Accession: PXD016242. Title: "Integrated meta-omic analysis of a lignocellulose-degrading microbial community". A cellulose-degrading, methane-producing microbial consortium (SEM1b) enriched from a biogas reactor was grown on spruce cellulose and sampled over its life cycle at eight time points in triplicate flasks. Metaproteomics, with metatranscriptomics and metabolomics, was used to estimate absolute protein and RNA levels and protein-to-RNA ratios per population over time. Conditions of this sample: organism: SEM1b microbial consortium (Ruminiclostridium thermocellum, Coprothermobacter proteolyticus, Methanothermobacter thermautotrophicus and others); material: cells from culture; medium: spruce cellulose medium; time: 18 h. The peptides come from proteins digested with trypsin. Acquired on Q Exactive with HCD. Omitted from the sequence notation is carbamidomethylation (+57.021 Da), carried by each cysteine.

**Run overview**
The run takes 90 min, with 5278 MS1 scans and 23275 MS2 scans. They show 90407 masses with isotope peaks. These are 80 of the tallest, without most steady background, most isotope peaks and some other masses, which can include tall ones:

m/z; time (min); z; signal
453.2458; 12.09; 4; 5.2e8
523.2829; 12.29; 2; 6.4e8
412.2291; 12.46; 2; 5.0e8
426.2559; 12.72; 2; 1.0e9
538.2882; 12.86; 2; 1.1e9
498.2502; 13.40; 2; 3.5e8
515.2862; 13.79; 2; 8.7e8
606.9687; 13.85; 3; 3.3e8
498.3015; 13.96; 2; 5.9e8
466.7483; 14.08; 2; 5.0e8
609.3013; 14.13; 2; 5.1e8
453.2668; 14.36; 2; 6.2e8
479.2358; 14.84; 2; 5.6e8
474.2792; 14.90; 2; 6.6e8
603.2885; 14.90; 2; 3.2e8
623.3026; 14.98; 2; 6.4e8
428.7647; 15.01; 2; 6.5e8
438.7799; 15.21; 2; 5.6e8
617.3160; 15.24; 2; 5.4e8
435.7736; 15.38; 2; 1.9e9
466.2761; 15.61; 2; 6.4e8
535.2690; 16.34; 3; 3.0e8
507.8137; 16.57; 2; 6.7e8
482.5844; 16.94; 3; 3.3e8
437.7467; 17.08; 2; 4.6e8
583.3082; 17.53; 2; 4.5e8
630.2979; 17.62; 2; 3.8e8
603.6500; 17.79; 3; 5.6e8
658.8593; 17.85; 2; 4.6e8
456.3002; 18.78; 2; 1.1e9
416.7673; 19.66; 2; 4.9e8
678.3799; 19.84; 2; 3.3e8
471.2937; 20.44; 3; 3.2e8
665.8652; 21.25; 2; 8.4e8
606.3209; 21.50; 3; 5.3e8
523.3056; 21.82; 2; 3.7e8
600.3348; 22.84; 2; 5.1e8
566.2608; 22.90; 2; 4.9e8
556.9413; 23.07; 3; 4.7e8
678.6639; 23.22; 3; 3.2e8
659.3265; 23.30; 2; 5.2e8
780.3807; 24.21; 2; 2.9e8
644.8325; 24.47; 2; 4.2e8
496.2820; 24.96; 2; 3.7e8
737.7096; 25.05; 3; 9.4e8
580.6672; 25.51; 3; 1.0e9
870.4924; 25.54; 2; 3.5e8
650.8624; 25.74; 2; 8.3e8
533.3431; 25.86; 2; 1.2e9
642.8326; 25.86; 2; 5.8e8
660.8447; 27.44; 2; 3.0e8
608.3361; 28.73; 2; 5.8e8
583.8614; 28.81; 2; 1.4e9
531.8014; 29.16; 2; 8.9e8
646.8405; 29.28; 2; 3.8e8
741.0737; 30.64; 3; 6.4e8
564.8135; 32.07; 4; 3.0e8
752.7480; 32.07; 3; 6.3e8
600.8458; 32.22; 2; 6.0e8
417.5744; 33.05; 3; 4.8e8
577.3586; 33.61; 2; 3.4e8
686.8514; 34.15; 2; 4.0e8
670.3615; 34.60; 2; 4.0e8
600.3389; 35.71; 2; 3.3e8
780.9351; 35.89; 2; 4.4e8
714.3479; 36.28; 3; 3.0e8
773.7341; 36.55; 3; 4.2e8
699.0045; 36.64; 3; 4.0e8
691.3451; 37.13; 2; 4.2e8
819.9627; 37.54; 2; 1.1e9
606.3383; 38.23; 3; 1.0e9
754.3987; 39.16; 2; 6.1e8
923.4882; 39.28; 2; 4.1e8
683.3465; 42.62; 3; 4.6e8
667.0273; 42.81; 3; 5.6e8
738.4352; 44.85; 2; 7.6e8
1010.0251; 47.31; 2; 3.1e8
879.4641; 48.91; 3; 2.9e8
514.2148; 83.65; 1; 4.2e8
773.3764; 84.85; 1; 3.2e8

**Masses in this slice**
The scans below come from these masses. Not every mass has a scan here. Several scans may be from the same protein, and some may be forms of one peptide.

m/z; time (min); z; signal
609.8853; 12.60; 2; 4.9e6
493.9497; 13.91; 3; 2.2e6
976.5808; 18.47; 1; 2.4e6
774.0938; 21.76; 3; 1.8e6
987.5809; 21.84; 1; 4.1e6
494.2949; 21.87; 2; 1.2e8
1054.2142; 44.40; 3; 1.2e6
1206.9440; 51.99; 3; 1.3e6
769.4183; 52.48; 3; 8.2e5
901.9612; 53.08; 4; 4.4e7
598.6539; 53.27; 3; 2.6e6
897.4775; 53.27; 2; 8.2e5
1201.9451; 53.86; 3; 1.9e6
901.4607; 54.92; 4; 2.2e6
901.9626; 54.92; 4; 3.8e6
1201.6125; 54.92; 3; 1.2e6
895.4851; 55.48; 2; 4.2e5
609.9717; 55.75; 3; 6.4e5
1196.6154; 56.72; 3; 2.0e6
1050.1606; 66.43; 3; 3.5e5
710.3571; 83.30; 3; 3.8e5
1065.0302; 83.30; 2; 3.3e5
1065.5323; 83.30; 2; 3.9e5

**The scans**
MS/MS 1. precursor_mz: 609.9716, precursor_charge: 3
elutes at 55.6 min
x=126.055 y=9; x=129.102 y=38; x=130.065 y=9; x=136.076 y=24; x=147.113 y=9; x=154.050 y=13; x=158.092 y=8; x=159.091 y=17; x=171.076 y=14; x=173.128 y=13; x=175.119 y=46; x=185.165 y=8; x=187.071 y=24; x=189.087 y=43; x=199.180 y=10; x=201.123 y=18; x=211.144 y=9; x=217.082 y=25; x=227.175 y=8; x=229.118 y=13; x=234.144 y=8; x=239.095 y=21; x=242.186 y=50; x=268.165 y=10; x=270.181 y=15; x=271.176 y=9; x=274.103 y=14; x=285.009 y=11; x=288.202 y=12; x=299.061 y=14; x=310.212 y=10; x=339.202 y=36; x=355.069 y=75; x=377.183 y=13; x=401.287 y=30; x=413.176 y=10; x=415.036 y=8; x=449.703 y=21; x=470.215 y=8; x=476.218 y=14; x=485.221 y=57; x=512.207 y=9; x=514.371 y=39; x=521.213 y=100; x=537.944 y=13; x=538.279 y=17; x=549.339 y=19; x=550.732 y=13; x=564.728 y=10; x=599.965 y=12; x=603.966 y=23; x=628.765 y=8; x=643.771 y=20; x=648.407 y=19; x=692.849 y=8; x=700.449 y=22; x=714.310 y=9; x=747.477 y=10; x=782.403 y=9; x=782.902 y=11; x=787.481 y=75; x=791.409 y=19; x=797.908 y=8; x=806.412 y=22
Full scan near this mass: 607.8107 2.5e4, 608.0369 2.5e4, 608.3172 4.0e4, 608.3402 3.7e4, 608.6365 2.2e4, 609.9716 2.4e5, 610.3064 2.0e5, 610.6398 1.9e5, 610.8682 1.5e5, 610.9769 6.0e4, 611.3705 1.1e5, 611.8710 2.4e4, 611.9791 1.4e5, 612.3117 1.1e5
Candidate: SEGAVLSPFDSWLILR, carrying a calcium ion in place of two protons (+37.947 Da) at an undetermined site
Conf.: probable
Source protein: Cys/Met metabolism pyridoxal-phosphate-dependent protein (Cthe_2799, A3DJ69, Acetivibrio thermocellus)
Labelled peaks: 175.119 y1; 288.202 y2; 401.287 y3; 514.371 y4; 700.449 y5; 787.481 y6; 692.849 y11++; 806.412 y14++; 537.944 y14+++; 217.082 b2; 274.103 b3; 158.092 y1-NH3; 271.176 y2-NH3; 189.087 a2; 603.966 precursor-H2O+++; 159.091 imm W; 538.279 y14+++ isotope

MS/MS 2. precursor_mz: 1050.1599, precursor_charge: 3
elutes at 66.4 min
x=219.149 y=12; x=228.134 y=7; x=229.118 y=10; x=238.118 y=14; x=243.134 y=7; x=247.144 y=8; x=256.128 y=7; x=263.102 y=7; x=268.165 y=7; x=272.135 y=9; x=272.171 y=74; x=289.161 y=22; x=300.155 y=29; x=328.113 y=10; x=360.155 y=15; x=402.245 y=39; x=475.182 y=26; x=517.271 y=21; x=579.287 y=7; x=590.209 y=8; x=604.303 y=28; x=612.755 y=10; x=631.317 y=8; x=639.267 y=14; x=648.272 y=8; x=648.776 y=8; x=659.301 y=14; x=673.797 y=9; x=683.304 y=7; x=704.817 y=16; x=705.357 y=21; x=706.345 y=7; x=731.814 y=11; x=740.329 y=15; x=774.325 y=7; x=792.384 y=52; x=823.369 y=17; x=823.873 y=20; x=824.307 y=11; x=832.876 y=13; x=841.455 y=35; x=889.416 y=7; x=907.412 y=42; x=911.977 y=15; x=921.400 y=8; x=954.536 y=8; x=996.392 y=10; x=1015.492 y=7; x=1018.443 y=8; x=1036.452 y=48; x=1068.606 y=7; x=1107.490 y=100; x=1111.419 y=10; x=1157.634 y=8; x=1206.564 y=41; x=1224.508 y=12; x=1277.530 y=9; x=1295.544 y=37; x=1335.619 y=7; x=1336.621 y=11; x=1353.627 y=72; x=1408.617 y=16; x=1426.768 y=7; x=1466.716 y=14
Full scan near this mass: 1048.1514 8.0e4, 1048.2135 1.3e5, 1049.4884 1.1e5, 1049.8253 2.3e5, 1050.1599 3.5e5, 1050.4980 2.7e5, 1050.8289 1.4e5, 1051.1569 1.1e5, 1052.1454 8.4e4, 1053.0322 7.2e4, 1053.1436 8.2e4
Candidate: AIDPDFDFSDTAIATTIFVAEDSTSDINR with an M+1 precursor
Conf.: confident
Source protein: UPF0284 protein MTH_1426 (MTH_1426, O27477, Methanothermobacter thermautotrophicus)
Labelled peaks: 289.161 y2; 402.245 y3; 517.271 y4; 604.303 y5; 705.357 y6; 792.384 y7; 907.412 y8; 1036.452 y9; 1107.490 y10; 1206.564 y11; 1353.627 y12; 1466.716 y13; 300.155 b3; 659.301 b6; 774.325 b7; 921.400 b8; 1224.508 b11; 1295.544 b12; 1408.617 b13; 272.135 y2-NH3; 1018.443 y9-H2O; 1335.619 y12-H2O; 1277.530 b12-H2O; 219.149 FV-CO internal; 228.134 IN internal; 229.118 ID internal; 247.144 FV internal; 263.102 DF internal; 328.113 DPD internal; 360.155 PDF internal; 475.182 DPDF internal; 1336.621 y12-H2O isotope

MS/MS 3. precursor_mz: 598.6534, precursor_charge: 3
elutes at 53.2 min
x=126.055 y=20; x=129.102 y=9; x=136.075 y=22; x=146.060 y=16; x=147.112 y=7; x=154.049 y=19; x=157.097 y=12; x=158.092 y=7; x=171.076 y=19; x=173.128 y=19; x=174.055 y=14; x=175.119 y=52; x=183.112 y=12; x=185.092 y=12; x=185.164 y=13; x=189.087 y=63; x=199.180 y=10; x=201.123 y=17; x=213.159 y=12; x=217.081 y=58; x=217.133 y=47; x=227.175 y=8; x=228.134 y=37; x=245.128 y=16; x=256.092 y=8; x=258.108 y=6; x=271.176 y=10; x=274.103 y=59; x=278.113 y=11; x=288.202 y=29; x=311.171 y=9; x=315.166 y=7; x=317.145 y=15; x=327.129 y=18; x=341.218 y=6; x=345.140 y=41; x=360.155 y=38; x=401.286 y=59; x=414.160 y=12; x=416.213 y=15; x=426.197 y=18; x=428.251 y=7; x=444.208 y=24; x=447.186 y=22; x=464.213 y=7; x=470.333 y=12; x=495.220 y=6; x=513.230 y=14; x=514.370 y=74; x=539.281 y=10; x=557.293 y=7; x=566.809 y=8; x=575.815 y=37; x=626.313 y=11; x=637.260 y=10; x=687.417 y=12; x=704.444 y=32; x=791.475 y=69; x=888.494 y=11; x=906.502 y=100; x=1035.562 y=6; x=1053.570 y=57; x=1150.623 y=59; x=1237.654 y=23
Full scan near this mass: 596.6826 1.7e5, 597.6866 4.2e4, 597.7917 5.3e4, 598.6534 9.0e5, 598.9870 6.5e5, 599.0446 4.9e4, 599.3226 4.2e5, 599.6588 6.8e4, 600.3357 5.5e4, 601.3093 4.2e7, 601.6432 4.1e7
Compared with scan 1, this peptide measures about 33.95 Da lighter. Recurring here: scan 1's b2, b3, y1, y2, y3 and y4.
Candidate: SEGAVLSPFDSW(+3.99)LILR
Conf.: probable
Source protein: Cys/Met metabolism pyridoxal-phosphate-dependent protein (Cthe_2799, A3DJ69, Acetivibrio thermocellus)
Labelled peaks: 175.119 y1; 288.202 y2; 401.286 y3; 514.370 y4; 704.444 y5; 791.475 y6; 906.502 y7; 1053.570 y8; 1150.623 y9; 575.815 y9++; 1237.654 y10; 217.081 b2; 274.103 b3; 345.140 b4; 444.208 b5; 557.293 b6; 158.092 y1-NH3; 271.176 y2-NH3; 687.417 y5-NH3; 888.494 y7-H2O; 1035.562 y8-H2O; 566.809 y9-H2O++; 256.092 b3-H2O; 327.129 b4-H2O; 426.197 b5-H2O; 539.281 b6-H2O; 626.313 b7-H2O; 189.087 a2; 317.145 a4; 416.213 a5; 157.097 SP-CO internal; 173.128 LS-CO internal; 183.112 LS-H2O internal; 185.092 SP internal; 185.164 VL-CO internal; 199.180 LI-CO internal; 201.123 LS internal; 213.159 VL internal; 217.133 PF-CO internal; 227.175 LI internal; 228.134 GAV internal; 245.128 PF internal; 258.108 EGA internal; 278.113 SW(+3.99) internal; 341.218 GAVL internal; 360.155 PFD internal; 447.186 SPFD internal; 637.260 PFDSW(+3.99) internal

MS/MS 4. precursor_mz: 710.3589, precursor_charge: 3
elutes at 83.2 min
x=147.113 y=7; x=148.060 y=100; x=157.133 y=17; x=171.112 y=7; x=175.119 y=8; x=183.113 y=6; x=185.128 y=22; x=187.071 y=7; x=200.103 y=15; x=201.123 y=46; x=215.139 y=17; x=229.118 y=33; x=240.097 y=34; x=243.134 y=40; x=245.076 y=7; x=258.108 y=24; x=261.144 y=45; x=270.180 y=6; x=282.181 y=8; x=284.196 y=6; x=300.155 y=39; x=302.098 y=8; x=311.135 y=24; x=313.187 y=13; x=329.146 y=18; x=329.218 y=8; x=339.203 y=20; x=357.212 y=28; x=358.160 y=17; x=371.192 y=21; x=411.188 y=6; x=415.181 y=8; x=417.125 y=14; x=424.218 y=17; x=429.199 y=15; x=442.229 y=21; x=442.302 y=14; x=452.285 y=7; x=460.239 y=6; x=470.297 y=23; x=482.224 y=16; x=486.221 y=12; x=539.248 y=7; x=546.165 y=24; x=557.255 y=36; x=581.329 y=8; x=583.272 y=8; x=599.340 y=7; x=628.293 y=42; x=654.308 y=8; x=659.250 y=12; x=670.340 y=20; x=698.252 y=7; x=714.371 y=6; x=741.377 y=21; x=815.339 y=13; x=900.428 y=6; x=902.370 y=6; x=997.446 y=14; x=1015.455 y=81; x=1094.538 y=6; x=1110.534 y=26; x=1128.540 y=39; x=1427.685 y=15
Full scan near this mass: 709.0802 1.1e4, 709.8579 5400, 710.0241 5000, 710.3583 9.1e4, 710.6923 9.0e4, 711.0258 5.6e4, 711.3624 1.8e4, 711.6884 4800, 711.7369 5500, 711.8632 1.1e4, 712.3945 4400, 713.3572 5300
Candidate: LSVGIEDADDIIADLEQALE
Conf.: probable
Source protein: Cys/Met metabolism pyridoxal-phosphate-dependent protein (Cthe_2799, A3DJ69, Acetivibrio thermocellus)
Labelled peaks: 148.060 y1; 261.144 y2; 460.239 y4; 201.123 b2; 357.212 b4; 470.297 b5; 599.340 b6; 714.371 b7; 900.428 b9; 1015.455 b10; 1128.540 b11; 1427.685 b14; 243.134 y2-H2O; 442.229 y4-H2O; 183.113 b2-H2O; 282.181 b3-H2O; 339.203 b4-H2O; 452.285 b5-H2O; 581.329 b6-H2O; 997.446 b10-H2O; 1110.534 b11-H2O; 329.218 a4; 442.302 a5; 157.133 IA-CO internal; 171.112 GI internal; 185.128 IA internal; 187.071 DA internal; 200.103 QA internal; 229.118 DI internal; 240.097 EQ-H2O internal; 245.076 ED internal; 258.108 EQ internal; 270.180 VGI internal; 300.155 GIE internal; 302.098 DAD internal; 311.135 EQA-H2O internal; 313.187 QAL internal; 329.146 EQA internal; 358.160 IED internal; 371.192 LEQ internal; 415.181 GIED internal; 417.125 DADD internal; 429.199 IEDA internal; 486.221 DLEQ internal

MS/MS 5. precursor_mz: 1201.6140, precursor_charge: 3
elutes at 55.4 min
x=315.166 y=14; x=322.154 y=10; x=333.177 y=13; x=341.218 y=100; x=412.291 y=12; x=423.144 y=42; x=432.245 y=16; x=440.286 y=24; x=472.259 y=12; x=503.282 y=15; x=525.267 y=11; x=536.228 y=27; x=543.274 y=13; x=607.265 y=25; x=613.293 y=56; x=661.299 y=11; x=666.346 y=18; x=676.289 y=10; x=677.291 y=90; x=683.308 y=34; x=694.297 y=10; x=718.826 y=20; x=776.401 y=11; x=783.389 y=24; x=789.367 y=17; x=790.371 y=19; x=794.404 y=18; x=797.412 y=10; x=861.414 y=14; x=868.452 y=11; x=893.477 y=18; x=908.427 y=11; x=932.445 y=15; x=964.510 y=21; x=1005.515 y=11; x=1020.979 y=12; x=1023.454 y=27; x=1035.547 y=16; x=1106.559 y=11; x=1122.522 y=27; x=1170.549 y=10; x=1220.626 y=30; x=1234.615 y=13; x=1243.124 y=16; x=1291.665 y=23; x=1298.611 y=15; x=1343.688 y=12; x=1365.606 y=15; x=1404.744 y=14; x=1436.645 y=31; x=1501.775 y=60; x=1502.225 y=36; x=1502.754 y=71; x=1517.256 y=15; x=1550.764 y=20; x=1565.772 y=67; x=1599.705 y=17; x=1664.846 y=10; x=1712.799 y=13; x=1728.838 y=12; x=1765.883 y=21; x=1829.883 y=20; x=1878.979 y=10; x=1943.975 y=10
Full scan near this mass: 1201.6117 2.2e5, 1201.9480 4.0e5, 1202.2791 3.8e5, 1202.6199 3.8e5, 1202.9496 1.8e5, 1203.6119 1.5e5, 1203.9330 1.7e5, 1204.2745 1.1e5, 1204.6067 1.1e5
Candidate: VQLVMFAESLGGVESLITYPAVQTHAAIPEEM(+15.99)R
Conf.: probable
Source protein: Cys/Met metabolism pyridoxal-phosphate-dependent protein (Cthe_2799, A3DJ69, Acetivibrio thermocellus)
Labelled peaks: 322.154 y2; 677.291 y5; 790.371 y6; 861.414 y7; 932.445 y8; 1170.549 y10; 1298.611 y11; 1565.772 y14; 783.389 y14++; 1728.838 y15; 1829.883 y16; 1243.124 y23++; 341.218 b3; 440.286 b4; 1005.515 b9; 613.293 y5-CH4SO; 797.412 y7-CH4SO; 868.452 y8-CH4SO; 1106.559 y10-CH4SO; 1501.775 y14-CH4SO; 1664.846 y15-CH4SO; 1765.883 y16-CH4SO; 1878.979 y17-CH4SO; 1234.615 y23-NH3++; 412.291 a4; 315.166 SLGG internal; 472.259 QLVM internal

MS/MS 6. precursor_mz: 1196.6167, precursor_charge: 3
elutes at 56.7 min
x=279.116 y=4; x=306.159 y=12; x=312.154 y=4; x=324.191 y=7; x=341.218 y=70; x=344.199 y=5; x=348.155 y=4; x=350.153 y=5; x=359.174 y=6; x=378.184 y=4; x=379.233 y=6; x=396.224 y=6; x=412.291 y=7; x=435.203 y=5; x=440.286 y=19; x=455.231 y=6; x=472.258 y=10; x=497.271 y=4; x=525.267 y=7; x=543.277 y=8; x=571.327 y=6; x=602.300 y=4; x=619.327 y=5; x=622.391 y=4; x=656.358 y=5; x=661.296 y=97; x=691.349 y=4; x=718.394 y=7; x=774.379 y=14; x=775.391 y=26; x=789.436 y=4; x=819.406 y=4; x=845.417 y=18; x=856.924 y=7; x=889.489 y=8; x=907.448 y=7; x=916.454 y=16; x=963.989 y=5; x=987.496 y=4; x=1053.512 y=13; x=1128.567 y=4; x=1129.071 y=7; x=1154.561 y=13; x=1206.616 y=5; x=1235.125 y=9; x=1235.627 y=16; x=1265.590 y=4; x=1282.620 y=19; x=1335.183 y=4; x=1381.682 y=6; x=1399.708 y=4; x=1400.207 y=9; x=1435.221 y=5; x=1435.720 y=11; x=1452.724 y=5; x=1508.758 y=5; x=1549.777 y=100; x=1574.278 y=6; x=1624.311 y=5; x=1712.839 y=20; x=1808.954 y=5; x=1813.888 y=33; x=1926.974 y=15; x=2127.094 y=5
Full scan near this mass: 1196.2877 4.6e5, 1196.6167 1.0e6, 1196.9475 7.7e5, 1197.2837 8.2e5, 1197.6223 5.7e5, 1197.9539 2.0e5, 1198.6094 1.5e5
Candidate: VQLVMFAESLGGVESLITYPAVQTHAAIPEEMR with an M+1 precursor
Conf.: confident
Source protein: Cys/Met metabolism pyridoxal-phosphate-dependent protein (Cthe_2799, A3DJ69, Acetivibrio thermocellus)
Labelled peaks: 306.159 y2; 435.203 y3; 661.296 y5; 774.379 y6; 845.417 y7; 916.454 y8; 1053.512 y9; 1154.561 y10; 1282.620 y11; 1381.682 y12; 691.349 y12++; 1452.724 y13; 1549.777 y14; 775.391 y14++; 1712.839 y15; 856.924 y15++; 1813.888 y16; 907.448 y16++; 1926.974 y17; 963.989 y17++; 2127.094 y19; 1128.567 y20++; 1206.616 y22++; 1235.125 y23++; 1335.183 y25++; 1399.708 y26++; 1435.221 y27++; 1508.758 y28++; 1574.278 y29++; 341.218 b3; 440.286 b4; 571.327 b5; 718.394 b6; 789.436 b7; 1265.590 y11-NH3; 324.191 b3-NH3; 987.496 b9-H2O; 412.291 a4; 279.116 MF internal; 344.199 LVM internal; 348.155 FAE internal; 350.153 MFA internal; 378.184 VMF internal; 396.224 PAVQ internal; 472.258 QLVM internal; 497.271 PAVQT internal; 1129.071 y20++ isotope; 1235.627 y23++ isotope; 1400.207 y26++ isotope; 1435.720 y27++ isotope

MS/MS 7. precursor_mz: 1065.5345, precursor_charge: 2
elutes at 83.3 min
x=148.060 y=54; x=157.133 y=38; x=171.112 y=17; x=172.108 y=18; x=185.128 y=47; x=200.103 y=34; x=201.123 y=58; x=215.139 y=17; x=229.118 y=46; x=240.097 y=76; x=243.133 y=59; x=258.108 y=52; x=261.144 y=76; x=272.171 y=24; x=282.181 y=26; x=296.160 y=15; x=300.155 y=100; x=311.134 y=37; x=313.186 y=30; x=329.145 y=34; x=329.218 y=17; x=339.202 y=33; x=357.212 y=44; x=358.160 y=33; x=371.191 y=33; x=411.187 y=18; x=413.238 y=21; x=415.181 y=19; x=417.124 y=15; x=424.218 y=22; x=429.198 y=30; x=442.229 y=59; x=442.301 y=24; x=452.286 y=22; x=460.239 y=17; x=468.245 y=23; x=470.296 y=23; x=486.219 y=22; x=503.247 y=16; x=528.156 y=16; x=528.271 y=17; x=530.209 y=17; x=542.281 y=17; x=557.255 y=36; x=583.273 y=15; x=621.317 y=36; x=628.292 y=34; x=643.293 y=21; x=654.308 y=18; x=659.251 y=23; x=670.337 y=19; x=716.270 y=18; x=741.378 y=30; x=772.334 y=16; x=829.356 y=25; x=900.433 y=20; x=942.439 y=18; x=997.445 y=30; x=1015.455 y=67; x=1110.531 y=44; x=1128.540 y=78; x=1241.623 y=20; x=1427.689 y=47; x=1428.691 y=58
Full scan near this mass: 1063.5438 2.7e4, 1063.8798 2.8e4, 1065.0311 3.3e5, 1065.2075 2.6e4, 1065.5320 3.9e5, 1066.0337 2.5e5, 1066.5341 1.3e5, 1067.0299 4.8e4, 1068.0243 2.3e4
Candidate: LSVGIEDADDIIADLEQALE with an M+1 precursor
Conf.: confident
Source protein: Cys/Met metabolism pyridoxal-phosphate-dependent protein (Cthe_2799, A3DJ69, Acetivibrio thermocellus)
Labelled peaks: 148.060 y1; 261.144 y2; 460.239 y4; 201.123 b2; 357.212 b4; 470.296 b5; 900.433 b9; 1015.455 b10; 1128.540 b11; 1241.623 b12; 1427.689 b14; 243.133 y2-H2O; 442.229 y4-H2O; 282.181 b3-H2O; 339.202 b4-H2O; 452.286 b5-H2O; 997.445 b10-H2O; 1110.531 b11-H2O; 329.218 a4; 442.301 a5; 300.155 GIE internal; 311.134 EQA-H2O internal; 313.186 QAL internal; 329.145 EQA internal; 358.160 IED internal; 371.191 LEQ internal; 413.238 DIIA internal; 415.181 GIED internal; 417.124 DADD internal; 429.198 IEDA internal; 486.219 DLEQ internal; 1428.691 b14 isotope

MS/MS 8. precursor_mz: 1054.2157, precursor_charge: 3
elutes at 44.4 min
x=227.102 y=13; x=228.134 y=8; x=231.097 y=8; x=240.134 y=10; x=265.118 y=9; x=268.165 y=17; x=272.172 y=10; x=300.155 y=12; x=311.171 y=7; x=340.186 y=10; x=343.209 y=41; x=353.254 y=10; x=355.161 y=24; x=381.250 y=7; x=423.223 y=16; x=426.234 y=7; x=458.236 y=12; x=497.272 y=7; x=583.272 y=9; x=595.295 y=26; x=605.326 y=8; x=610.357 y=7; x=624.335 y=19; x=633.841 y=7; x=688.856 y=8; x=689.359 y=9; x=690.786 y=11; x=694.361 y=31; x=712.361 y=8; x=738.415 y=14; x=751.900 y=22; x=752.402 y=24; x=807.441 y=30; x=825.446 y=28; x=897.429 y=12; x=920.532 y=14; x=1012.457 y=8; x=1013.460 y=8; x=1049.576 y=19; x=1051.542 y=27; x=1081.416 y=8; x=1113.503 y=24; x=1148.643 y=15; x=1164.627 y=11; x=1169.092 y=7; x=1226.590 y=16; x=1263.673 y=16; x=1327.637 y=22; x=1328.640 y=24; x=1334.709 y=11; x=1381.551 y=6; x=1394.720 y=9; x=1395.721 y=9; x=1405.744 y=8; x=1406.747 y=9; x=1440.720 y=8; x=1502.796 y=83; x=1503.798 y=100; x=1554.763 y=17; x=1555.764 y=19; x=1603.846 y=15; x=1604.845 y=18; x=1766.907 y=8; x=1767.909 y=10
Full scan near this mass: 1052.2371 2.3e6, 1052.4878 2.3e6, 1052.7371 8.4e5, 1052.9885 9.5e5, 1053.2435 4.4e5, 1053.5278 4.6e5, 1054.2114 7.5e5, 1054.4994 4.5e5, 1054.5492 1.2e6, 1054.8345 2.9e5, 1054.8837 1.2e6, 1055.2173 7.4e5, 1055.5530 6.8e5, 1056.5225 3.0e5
Candidate: IPGITGAGASPELTEYTPAADVELIVHDAPR
Conf.: confident
Source protein: UPF0284 protein MTH_1426 (MTH_1426, O27477, Methanothermobacter thermautotrophicus)
Labelled peaks: 272.172 y2; 343.209 y3; 458.236 y4; 595.295 y5; 694.361 y6; 807.441 y7; 920.532 y8; 1049.576 y9; 1148.643 y10; 1263.673 y11; 1334.709 y12; 1405.744 y13; 1502.796 y14; 751.900 y14++; 1603.846 y15; 1766.907 y16; 268.165 b3; 381.250 b4; 610.357 b7; 738.415 b9; 825.446 b10; 1051.542 b12; 1164.627 b13; 1394.720 b15; 353.254 a4; 227.102 PE internal; 231.097 TE internal; 240.134 PAA internal; 265.118 YT internal; 340.186 PEL internal; 355.161 PAAD internal; 426.234 PGITG internal; 497.272 PGITGA internal; 583.272 PAADVE internal; 752.402 y14++ isotope; 1395.721 b15 isotope; 1406.747 y13 isotope; 1503.798 y14 isotope; 1604.845 y15 isotope; 1767.909 y16 isotope

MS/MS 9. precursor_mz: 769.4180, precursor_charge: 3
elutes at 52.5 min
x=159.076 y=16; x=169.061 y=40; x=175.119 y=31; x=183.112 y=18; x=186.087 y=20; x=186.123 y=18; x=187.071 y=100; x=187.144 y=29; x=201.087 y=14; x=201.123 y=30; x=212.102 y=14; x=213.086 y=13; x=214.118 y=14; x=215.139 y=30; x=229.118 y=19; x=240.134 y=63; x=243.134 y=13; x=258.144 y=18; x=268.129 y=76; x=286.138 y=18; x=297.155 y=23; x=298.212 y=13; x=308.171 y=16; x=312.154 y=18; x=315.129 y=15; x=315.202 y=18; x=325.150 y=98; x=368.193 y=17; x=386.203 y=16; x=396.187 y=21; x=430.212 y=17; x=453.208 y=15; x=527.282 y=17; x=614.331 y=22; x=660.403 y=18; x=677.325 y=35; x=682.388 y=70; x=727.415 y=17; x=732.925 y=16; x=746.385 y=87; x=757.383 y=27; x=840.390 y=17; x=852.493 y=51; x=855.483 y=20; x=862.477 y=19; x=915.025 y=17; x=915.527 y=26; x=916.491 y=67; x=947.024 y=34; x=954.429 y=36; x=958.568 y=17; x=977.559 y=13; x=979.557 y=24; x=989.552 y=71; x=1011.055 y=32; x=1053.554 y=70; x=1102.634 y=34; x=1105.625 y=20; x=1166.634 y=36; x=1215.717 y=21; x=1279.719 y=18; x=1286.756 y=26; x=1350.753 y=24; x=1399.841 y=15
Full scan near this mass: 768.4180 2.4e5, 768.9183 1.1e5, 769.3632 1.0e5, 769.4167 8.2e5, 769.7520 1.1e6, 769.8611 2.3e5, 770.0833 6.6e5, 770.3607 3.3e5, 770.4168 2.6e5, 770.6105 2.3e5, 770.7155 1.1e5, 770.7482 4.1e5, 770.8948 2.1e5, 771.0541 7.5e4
Candidate: EGVGAGGAMLLALLHGIPVEM(+15.99)VR
Conf.: probable
Source protein: UPF0284 protein MTH_1426 (MTH_1426, O27477, Methanothermobacter thermautotrophicus)
Labelled peaks: 175.119 y1; 746.385 y6; 916.491 y8; 1053.554 y9; 527.282 y9++; 1166.634 y10; 1279.719 y11; 1350.753 y12; 947.024 y18++; 1011.055 y20++; 187.071 b2; 286.138 b3; 682.388 y6-CH4SO; 852.493 y8-CH4SO; 989.552 y9-CH4SO; 1102.634 y10-CH4SO; 1215.717 y11-CH4SO; 1286.756 y12-CH4SO; 1399.841 y13-CH4SO; 915.025 y18-CH4SO++; 169.061 b2-H2O; 268.129 b3-H2O; 325.150 b4-H2O; 396.187 b5-H2O; 453.208 b6-H2O; 159.076 a2; 258.144 a3; 186.087 GAG internal; 201.123 VE-CO internal; 214.118 GVG internal; 229.118 VE internal; 298.212 LLA internal; 308.171 LHG internal; 915.527 y18-CH4SO++ isotope

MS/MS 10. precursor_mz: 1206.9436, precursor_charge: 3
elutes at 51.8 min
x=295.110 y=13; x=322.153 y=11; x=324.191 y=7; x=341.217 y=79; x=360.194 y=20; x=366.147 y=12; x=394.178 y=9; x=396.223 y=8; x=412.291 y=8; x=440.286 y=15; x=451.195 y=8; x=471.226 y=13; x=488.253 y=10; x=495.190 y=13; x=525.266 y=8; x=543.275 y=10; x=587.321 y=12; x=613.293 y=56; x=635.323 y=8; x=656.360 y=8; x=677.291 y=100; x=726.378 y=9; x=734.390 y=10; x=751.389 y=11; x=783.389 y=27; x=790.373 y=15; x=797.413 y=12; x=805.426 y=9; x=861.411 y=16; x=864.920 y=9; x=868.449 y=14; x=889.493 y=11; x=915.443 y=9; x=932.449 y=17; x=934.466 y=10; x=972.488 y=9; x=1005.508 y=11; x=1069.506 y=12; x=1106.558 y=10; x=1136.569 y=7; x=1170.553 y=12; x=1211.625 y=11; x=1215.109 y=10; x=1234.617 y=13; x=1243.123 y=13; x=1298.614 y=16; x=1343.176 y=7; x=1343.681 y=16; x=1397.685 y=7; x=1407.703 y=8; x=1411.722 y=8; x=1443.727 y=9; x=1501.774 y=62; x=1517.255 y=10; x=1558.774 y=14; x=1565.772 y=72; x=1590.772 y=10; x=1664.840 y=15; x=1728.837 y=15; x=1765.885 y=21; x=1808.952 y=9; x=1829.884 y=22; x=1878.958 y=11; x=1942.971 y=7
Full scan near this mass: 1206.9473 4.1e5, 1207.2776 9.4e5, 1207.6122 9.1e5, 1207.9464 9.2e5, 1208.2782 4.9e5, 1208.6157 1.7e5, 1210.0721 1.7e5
Relative to scan 5, this peptide measures about 15.99 Da heavier. Recurring here: scan 5's y8, y10, y11, y14, y14++, y15, y16 and y23++.
Candidate: VQLVM(+15.99)FAESLGGVESLITYPAVQTHAAIPEEM(+15.99)R
Conf.: confident
Source protein: Cys/Met metabolism pyridoxal-phosphate-dependent protein (Cthe_2799, A3DJ69, Acetivibrio thermocellus)
Labelled peaks: 322.153 y2; 451.195 y3; 677.291 y5; 790.373 y6; 861.411 y7; 932.449 y8; 1069.506 y9; 1170.553 y10; 1298.614 y11; 1397.685 y12; 1565.772 y14; 783.389 y14++; 1728.837 y15; 864.920 y15++; 1829.884 y16; 915.443 y16++; 1942.971 y17; 1136.569 y20++; 1243.123 y23++; 1343.176 y25++; 1407.703 y26++; 341.217 b3; 440.286 b4; 587.321 b5; 734.390 b6; 805.426 b7; 934.466 b8; 613.293 y5-CH4SO; 726.378 y6-CH4SO; 797.413 y7-CH4SO; 868.449 y8-CH4SO; 1005.508 y9-CH4SO; 1106.558 y10-CH4SO; 1501.774 y14-CH4SO; 751.389 y14-CH4SO++; 1664.840 y15-CH4SO; 1765.885 y16-CH4SO; 1878.958 y17-CH4SO; 1234.617 y23-NH3++; 324.191 b3-NH3; 412.291 a4; 295.110 M(+15.99)F internal; 360.194 LVM(+15.99) internal; 366.147 M(+15.99)FA internal; 394.178 VM(+15.99)F internal; 396.223 PAVQ internal; 488.253 QLVM(+15.99) internal; 495.190 M(+15.99)FAE internal; 1343.681 y25++ isotope

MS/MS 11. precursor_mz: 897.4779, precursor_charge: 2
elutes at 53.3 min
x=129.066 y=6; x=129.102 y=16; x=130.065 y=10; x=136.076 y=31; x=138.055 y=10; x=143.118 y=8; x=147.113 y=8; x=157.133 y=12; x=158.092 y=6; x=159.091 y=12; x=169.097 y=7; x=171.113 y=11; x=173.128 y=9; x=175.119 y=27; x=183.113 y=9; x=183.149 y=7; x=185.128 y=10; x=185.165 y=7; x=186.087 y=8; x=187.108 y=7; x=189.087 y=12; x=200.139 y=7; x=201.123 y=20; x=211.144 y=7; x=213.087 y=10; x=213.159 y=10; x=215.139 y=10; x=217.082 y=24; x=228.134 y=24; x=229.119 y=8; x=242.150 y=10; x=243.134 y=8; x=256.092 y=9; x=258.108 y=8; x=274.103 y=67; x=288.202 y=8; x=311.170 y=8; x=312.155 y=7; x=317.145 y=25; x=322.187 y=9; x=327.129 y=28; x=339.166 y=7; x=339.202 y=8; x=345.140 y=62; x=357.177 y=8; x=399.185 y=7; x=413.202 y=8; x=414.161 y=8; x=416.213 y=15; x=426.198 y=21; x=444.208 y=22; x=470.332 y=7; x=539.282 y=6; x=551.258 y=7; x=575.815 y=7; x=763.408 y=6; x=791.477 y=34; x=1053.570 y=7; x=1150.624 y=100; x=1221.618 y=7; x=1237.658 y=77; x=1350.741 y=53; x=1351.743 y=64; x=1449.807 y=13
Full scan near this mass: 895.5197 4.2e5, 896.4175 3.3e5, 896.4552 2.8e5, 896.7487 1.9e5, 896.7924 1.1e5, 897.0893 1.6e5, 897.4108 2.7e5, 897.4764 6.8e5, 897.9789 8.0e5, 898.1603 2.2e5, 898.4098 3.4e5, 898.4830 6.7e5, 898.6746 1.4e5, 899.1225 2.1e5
Same neutral mass as scan 3, in a different charge state and at about the same time. Shared peaks include that scan's b5, y1, y2, y6, y8, y9, y9++ and y10.
Candidate: SEGAVLSPFDSW(+3.99)LILR
Conf.: probable
Source protein: Cys/Met metabolism pyridoxal-phosphate-dependent protein (Cthe_2799, A3DJ69, Acetivibrio thermocellus)
Labelled peaks: 175.119 y1; 288.202 y2; 791.477 y6; 1053.570 y8; 1150.624 y9; 575.815 y9++; 1237.658 y10; 1350.741 y11; 1449.807 y12; 217.082 b2; 274.103 b3; 345.140 b4; 444.208 b5; 158.092 y1-NH3; 256.092 b3-H2O; 327.129 b4-H2O; 426.198 b5-H2O; 539.282 b6-H2O; 189.087 a2; 317.145 a4; 416.213 a5; 129.066 GA internal; 143.118 AV-CO internal; 171.113 AV internal; 173.128 LS-CO internal; 183.113 LS-H2O internal; 185.165 VL-CO internal; 201.123 LS internal; 213.159 VL internal; 228.134 GAV internal; 258.108 EGA internal; 357.177 EGAV internal; 159.091 imm W; 1351.743 y11 isotope

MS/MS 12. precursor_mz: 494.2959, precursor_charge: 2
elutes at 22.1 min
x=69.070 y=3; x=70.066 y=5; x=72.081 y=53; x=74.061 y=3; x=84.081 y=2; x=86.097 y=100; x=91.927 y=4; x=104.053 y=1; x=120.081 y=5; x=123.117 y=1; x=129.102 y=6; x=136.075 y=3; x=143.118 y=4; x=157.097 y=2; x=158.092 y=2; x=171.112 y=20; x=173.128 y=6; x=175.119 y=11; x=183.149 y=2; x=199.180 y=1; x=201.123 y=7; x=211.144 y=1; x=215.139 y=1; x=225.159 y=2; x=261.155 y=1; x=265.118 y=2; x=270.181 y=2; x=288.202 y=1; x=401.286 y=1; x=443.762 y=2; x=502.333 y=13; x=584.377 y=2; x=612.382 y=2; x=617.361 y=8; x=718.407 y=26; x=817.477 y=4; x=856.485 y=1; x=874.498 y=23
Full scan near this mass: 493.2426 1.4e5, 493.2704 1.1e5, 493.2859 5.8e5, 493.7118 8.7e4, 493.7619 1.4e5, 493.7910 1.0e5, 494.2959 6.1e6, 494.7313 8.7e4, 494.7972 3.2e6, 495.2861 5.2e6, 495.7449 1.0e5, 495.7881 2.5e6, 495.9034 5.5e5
Candidate: IGVTDTLLR
Conf.: confident
Source protein: Cys/Met metabolism pyridoxal-phosphate-dependent protein (Cthe_2799, A3DJ69, Acetivibrio thermocellus)
Labelled peaks: 175.119 y1; 288.202 y2; 401.286 y3; 502.333 y4; 617.361 y5; 718.407 y6; 817.477 y7; 874.498 y8; 171.112 b2; 270.181 b3; 158.092 y1-NH3; 856.485 y8-H2O; 143.118 a2; 129.102 GV-CO internal; 157.097 GV internal; 173.128 VT-CO internal; 201.123 VT internal; 215.139 TL internal; 72.081 imm V; 74.061 imm T; 86.097 imm L/I

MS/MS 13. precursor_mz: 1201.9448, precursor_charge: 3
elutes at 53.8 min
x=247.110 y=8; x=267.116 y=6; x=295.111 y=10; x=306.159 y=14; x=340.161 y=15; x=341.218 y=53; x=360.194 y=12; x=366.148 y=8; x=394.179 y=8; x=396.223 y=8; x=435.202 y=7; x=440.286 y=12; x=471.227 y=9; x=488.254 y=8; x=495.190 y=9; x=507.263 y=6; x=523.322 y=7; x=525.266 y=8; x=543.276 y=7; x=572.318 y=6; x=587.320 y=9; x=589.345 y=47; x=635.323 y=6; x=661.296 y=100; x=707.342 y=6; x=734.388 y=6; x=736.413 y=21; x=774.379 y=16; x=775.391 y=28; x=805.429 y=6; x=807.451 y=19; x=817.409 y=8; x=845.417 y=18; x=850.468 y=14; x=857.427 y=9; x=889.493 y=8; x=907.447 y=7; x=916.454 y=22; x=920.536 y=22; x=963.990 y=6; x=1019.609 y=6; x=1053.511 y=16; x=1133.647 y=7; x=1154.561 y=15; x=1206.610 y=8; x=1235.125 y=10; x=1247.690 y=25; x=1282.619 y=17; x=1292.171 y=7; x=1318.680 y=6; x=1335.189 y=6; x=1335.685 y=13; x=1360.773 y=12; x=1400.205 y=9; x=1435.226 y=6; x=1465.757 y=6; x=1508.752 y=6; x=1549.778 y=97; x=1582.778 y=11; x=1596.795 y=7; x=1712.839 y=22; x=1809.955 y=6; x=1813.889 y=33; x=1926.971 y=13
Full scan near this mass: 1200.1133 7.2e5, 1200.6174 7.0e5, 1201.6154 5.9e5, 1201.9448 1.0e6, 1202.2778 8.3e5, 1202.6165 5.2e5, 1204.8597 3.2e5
Candidate: VQLVM(+15.99)FAESLGGVESLITYPAVQTHAAIPEEMR with an M+1 precursor
Conf.: confident
Source protein: Cys/Met metabolism pyridoxal-phosphate-dependent protein (Cthe_2799, A3DJ69, Acetivibrio thermocellus)
Labelled peaks: 306.159 y2; 435.202 y3; 661.296 y5; 774.379 y6; 845.417 y7; 916.454 y8; 1053.511 y9; 1154.561 y10; 1282.619 y11; 1549.778 y14; 775.391 y14++; 1712.839 y15; 1813.889 y16; 907.447 y16++; 1926.971 y17; 963.990 y17++; 1206.610 y22++; 1235.125 y23++; 1335.189 y25++; 1435.226 y27++; 1508.752 y28++; 341.218 b3; 440.286 b4; 587.320 b5; 734.388 b6; 805.429 b7; 523.322 b5-CH4SO; 1335.685 b25-NH3++; 247.110 VM(+15.99) internal; 267.116 M(+15.99)F-CO internal; 295.111 M(+15.99)F internal; 360.194 LVM(+15.99) internal; 366.148 M(+15.99)FA internal; 394.179 VM(+15.99)F internal; 396.223 PAVQ internal; 488.254 QLVM(+15.99) internal; 495.190 M(+15.99)FAE internal; 507.263 LVM(+15.99)F internal

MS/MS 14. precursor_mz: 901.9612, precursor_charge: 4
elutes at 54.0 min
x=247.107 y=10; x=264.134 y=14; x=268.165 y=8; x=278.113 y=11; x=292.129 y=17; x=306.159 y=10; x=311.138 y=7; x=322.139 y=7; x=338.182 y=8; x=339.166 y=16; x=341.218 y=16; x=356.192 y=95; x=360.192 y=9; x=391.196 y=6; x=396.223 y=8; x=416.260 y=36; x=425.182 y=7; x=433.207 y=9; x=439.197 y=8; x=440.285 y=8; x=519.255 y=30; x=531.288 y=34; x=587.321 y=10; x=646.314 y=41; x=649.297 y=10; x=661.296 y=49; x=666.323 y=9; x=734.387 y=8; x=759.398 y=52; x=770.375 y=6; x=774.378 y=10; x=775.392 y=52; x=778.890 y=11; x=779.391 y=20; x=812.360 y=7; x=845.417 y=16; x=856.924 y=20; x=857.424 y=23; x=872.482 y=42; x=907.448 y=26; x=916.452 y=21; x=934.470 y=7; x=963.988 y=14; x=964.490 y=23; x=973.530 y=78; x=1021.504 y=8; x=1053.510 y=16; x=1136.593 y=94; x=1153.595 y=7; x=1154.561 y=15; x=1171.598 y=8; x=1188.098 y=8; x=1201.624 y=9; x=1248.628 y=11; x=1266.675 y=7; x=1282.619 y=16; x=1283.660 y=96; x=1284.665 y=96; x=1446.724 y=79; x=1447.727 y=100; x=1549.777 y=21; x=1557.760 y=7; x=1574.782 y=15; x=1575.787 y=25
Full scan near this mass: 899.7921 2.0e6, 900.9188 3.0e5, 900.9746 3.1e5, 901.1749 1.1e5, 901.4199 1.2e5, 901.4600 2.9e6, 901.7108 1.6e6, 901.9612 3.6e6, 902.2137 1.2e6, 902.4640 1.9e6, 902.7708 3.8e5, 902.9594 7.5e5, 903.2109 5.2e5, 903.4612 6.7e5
Candidate: VQLVM(+15.99)FAESLGGVESLITYPAVQTHAAIPEEMR with an M+2 precursor
Conf.: confident
Source protein: Cys/Met metabolism pyridoxal-phosphate-dependent protein (Cthe_2799, A3DJ69, Acetivibrio thermocellus)
Labelled peaks: 306.159 y2; 661.296 y5; 774.378 y6; 845.417 y7; 916.452 y8; 1053.510 y9; 1154.561 y10; 1282.619 y11; 1549.777 y14; 775.392 y14++; 856.924 y15++; 907.448 y16++; 963.988 y17++; 341.218 b3; 440.285 b4; 587.321 b5; 734.387 b6; 934.470 b8; 1021.504 b9; 1248.628 b12; 268.165 PAV internal; 360.192 LVM(+15.99) internal; 396.223 PAVQ internal; 433.207 TYPA internal; 857.424 y15++ isotope; 964.490 y17++ isotope

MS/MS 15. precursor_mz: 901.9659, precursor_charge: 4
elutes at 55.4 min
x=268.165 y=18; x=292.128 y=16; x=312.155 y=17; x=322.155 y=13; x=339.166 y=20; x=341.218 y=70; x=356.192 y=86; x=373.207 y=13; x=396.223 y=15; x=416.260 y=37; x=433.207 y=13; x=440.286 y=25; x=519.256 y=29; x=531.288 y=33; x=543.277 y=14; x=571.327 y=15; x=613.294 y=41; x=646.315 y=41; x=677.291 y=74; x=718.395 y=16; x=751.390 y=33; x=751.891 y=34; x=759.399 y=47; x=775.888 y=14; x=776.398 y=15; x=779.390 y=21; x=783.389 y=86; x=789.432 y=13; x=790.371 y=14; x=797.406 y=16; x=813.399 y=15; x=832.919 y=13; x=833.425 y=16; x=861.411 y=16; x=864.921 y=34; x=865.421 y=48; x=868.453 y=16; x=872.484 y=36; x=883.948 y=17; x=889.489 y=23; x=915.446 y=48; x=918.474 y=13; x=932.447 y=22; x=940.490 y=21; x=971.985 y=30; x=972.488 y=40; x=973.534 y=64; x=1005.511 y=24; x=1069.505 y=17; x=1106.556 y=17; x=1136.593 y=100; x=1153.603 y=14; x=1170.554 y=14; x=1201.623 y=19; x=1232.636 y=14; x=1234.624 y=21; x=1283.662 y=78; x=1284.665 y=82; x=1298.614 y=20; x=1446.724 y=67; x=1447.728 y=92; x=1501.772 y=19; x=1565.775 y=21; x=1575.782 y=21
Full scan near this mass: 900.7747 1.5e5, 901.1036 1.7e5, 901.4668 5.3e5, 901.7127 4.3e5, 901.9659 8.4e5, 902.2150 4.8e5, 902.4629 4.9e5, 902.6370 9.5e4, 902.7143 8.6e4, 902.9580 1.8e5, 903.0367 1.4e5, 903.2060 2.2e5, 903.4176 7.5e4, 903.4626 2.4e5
Candidate: VQLVMFAESLGGVESLITYPAVQTHAAIPEEM(+15.99)R with an M+2 precursor
Conf.: confident
Source protein: Cys/Met metabolism pyridoxal-phosphate-dependent protein (Cthe_2799, A3DJ69, Acetivibrio thermocellus)
Labelled peaks: 322.155 y2; 677.291 y5; 790.371 y6; 861.411 y7; 932.447 y8; 1069.505 y9; 1170.554 y10; 1298.614 y11; 1565.775 y14; 783.389 y14++; 864.921 y15++; 915.446 y16++; 971.985 y17++; 341.218 b3; 440.286 b4; 571.327 b5; 718.395 b6; 789.432 b7; 918.474 b8; 1005.511 b9; 1232.636 b12; 613.294 y5-CH4SO; 868.453 y8-CH4SO; 1106.556 y10-CH4SO; 1234.624 y11-CH4SO; 1501.772 y14-CH4SO; 751.390 y14-CH4SO++; 832.919 y15-CH4SO++; 268.165 PAV internal; 396.223 PAVQ internal; 433.207 TYPA internal; 751.891 y14-CH4SO++ isotope; 833.425 y15-CH4SO++ isotope; 865.421 y15++ isotope; 972.488 y17++ isotope

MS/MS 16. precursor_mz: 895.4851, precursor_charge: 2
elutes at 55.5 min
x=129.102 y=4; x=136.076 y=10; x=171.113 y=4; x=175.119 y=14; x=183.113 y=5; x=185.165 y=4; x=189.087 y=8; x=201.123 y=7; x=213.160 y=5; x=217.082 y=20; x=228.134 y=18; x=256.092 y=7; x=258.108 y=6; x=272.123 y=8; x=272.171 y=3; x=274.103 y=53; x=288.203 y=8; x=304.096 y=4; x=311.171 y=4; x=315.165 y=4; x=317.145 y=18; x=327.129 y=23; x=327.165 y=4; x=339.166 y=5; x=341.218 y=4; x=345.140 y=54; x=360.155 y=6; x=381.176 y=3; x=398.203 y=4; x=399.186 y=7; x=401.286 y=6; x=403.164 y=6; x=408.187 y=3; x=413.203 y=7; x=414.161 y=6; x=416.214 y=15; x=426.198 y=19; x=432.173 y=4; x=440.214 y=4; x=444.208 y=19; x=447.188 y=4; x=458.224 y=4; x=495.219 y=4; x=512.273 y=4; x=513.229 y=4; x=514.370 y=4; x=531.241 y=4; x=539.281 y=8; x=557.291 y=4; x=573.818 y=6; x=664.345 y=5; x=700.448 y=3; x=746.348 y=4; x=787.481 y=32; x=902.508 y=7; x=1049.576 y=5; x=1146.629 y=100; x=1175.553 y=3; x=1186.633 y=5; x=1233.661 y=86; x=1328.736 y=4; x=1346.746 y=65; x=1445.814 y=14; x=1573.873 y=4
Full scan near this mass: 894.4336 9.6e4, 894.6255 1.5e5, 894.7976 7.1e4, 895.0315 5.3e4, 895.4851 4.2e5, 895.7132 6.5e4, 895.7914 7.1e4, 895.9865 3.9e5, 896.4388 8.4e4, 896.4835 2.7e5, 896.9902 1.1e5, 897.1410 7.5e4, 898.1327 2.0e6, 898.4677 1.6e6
Against scan 3, the neutral mass is about 3.98 Da lighter. Recurring here: scan 3's b3, b4, b5, b6, y1, y2, y3 and y4. Moved by the same mass: that scan's y5 to 700.448, y6 to 787.481, y7 to 902.508, y8 to 1049.576, y9 to 1146.629.
Candidate: SEGAVLSPFDSWLILR
Conf.: probable
Source protein: Cys/Met metabolism pyridoxal-phosphate-dependent protein (Cthe_2799, A3DJ69, Acetivibrio thermocellus)
Labelled peaks: 175.119 y1; 288.203 y2; 401.286 y3; 514.370 y4; 700.448 y5; 787.481 y6; 902.508 y7; 1049.576 y8; 1146.629 y9; 573.818 y9++; 1233.661 y10; 1346.746 y11; 1445.814 y12; 1573.873 y14; 217.082 b2; 274.103 b3; 345.140 b4; 444.208 b5; 557.291 b6; 1328.736 y11-H2O; 256.092 b3-H2O; 327.129 b4-H2O; 426.198 b5-H2O; 539.281 b6-H2O; 189.087 a2; 317.145 a4; 416.214 a5; 171.113 AV internal; 183.113 LS-H2O internal; 185.165 VL-CO internal; 201.123 LS internal; 213.160 VL internal; 228.134 GAV internal; 258.108 EGA internal; 341.218 GAVL internal; 360.155 PFD internal; 447.188 SPFD internal; 746.348 PFDSWL internal

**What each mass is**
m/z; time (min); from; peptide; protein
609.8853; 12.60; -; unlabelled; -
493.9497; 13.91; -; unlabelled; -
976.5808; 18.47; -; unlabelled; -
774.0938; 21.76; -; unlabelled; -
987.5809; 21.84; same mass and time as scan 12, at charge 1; IGVTDTLLR; Cys/Met metabolism pyridoxal-phosphate-dependent protein (A3DJ69)
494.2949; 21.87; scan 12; IGVTDTLLR; Cys/Met metabolism pyridoxal-phosphate-dependent protein (A3DJ69)
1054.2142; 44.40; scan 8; IPGITGAGASPELTEYTPAADVELIVHDAPR; MTH_1426
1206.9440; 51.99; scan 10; VQLVM(+15.99)FAESLGGVESLITYPAVQTHAAIPEEM(+15.99)R; Cys/Met metabolism pyridoxal-phosphate-dependent protein (A3DJ69)
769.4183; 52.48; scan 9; EGVGAGGAMLLALLHGIPVEM(+15.99)VR; MTH_1426
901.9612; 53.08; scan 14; VQLVM(+15.99)FAESLGGVESLITYPAVQTHAAIPEEMR with an M+2 precursor; Cys/Met metabolism pyridoxal-phosphate-dependent protein (A3DJ69)
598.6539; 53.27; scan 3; SEGAVLSPFDSW(+3.99)LILR; Cys/Met metabolism pyridoxal-phosphate-dependent protein (A3DJ69)
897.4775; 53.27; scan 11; SEGAVLSPFDSW(+3.99)LILR; Cys/Met metabolism pyridoxal-phosphate-dependent protein (A3DJ69)
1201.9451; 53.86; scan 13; VQLVM(+15.99)FAESLGGVESLITYPAVQTHAAIPEEMR with an M+1 precursor; Cys/Met metabolism pyridoxal-phosphate-dependent protein (A3DJ69)
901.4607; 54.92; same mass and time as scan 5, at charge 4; VQLVMFAESLGGVESLITYPAVQTHAAIPEEM(+15.99)R; Cys/Met metabolism pyridoxal-phosphate-dependent protein (A3DJ69)
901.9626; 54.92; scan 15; VQLVMFAESLGGVESLITYPAVQTHAAIPEEM(+15.99)R with an M+2 precursor; Cys/Met metabolism pyridoxal-phosphate-dependent protein (A3DJ69)
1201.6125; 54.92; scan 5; VQLVMFAESLGGVESLITYPAVQTHAAIPEEM(+15.99)R; Cys/Met metabolism pyridoxal-phosphate-dependent protein (A3DJ69)
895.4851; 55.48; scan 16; SEGAVLSPFDSWLILR; Cys/Met metabolism pyridoxal-phosphate-dependent protein (A3DJ69)
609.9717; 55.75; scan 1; SEGAVLSPFDSWLILR with a calcium ion in place of two protons (+37.947 Da); the site is not settled; Cys/Met metabolism pyridoxal-phosphate-dependent protein (A3DJ69)
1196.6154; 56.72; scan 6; VQLVMFAESLGGVESLITYPAVQTHAAIPEEMR with an M+1 precursor; Cys/Met metabolism pyridoxal-phosphate-dependent protein (A3DJ69)
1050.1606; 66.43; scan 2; AIDPDFDFSDTAIATTIFVAEDSTSDINR with an M+1 precursor; MTH_1426
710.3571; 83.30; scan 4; LSVGIEDADDIIADLEQALE; Cys/Met metabolism pyridoxal-phosphate-dependent protein (A3DJ69)
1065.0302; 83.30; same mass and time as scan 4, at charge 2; LSVGIEDADDIIADLEQALE; Cys/Met metabolism pyridoxal-phosphate-dependent protein (A3DJ69)
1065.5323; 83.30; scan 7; LSVGIEDADDIIADLEQALE with an M+1 precursor; Cys/Met metabolism pyridoxal-phosphate-dependent protein (A3DJ69)

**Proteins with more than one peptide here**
- Scans 1, 3, 4, 5, 6, 7, 10, 11, 12, 13, 14, 15 and 16: 4 peptides of Cys/Met metabolism pyridoxal-phosphate-dependent protein (Cthe_2799, A3DJ69, Acetivibrio thermocellus). These scans cover residues 234-249, 323-355 and 358-386 of its 386 residues.
- Scans 2, 8 and 9: 3 peptides of UPF0284 protein MTH_1426 (MTH_1426, O27477, Methanothermobacter thermautotrophicus). These scans cover residues 38-68, 262-290 and 325-347 of its 359 residues.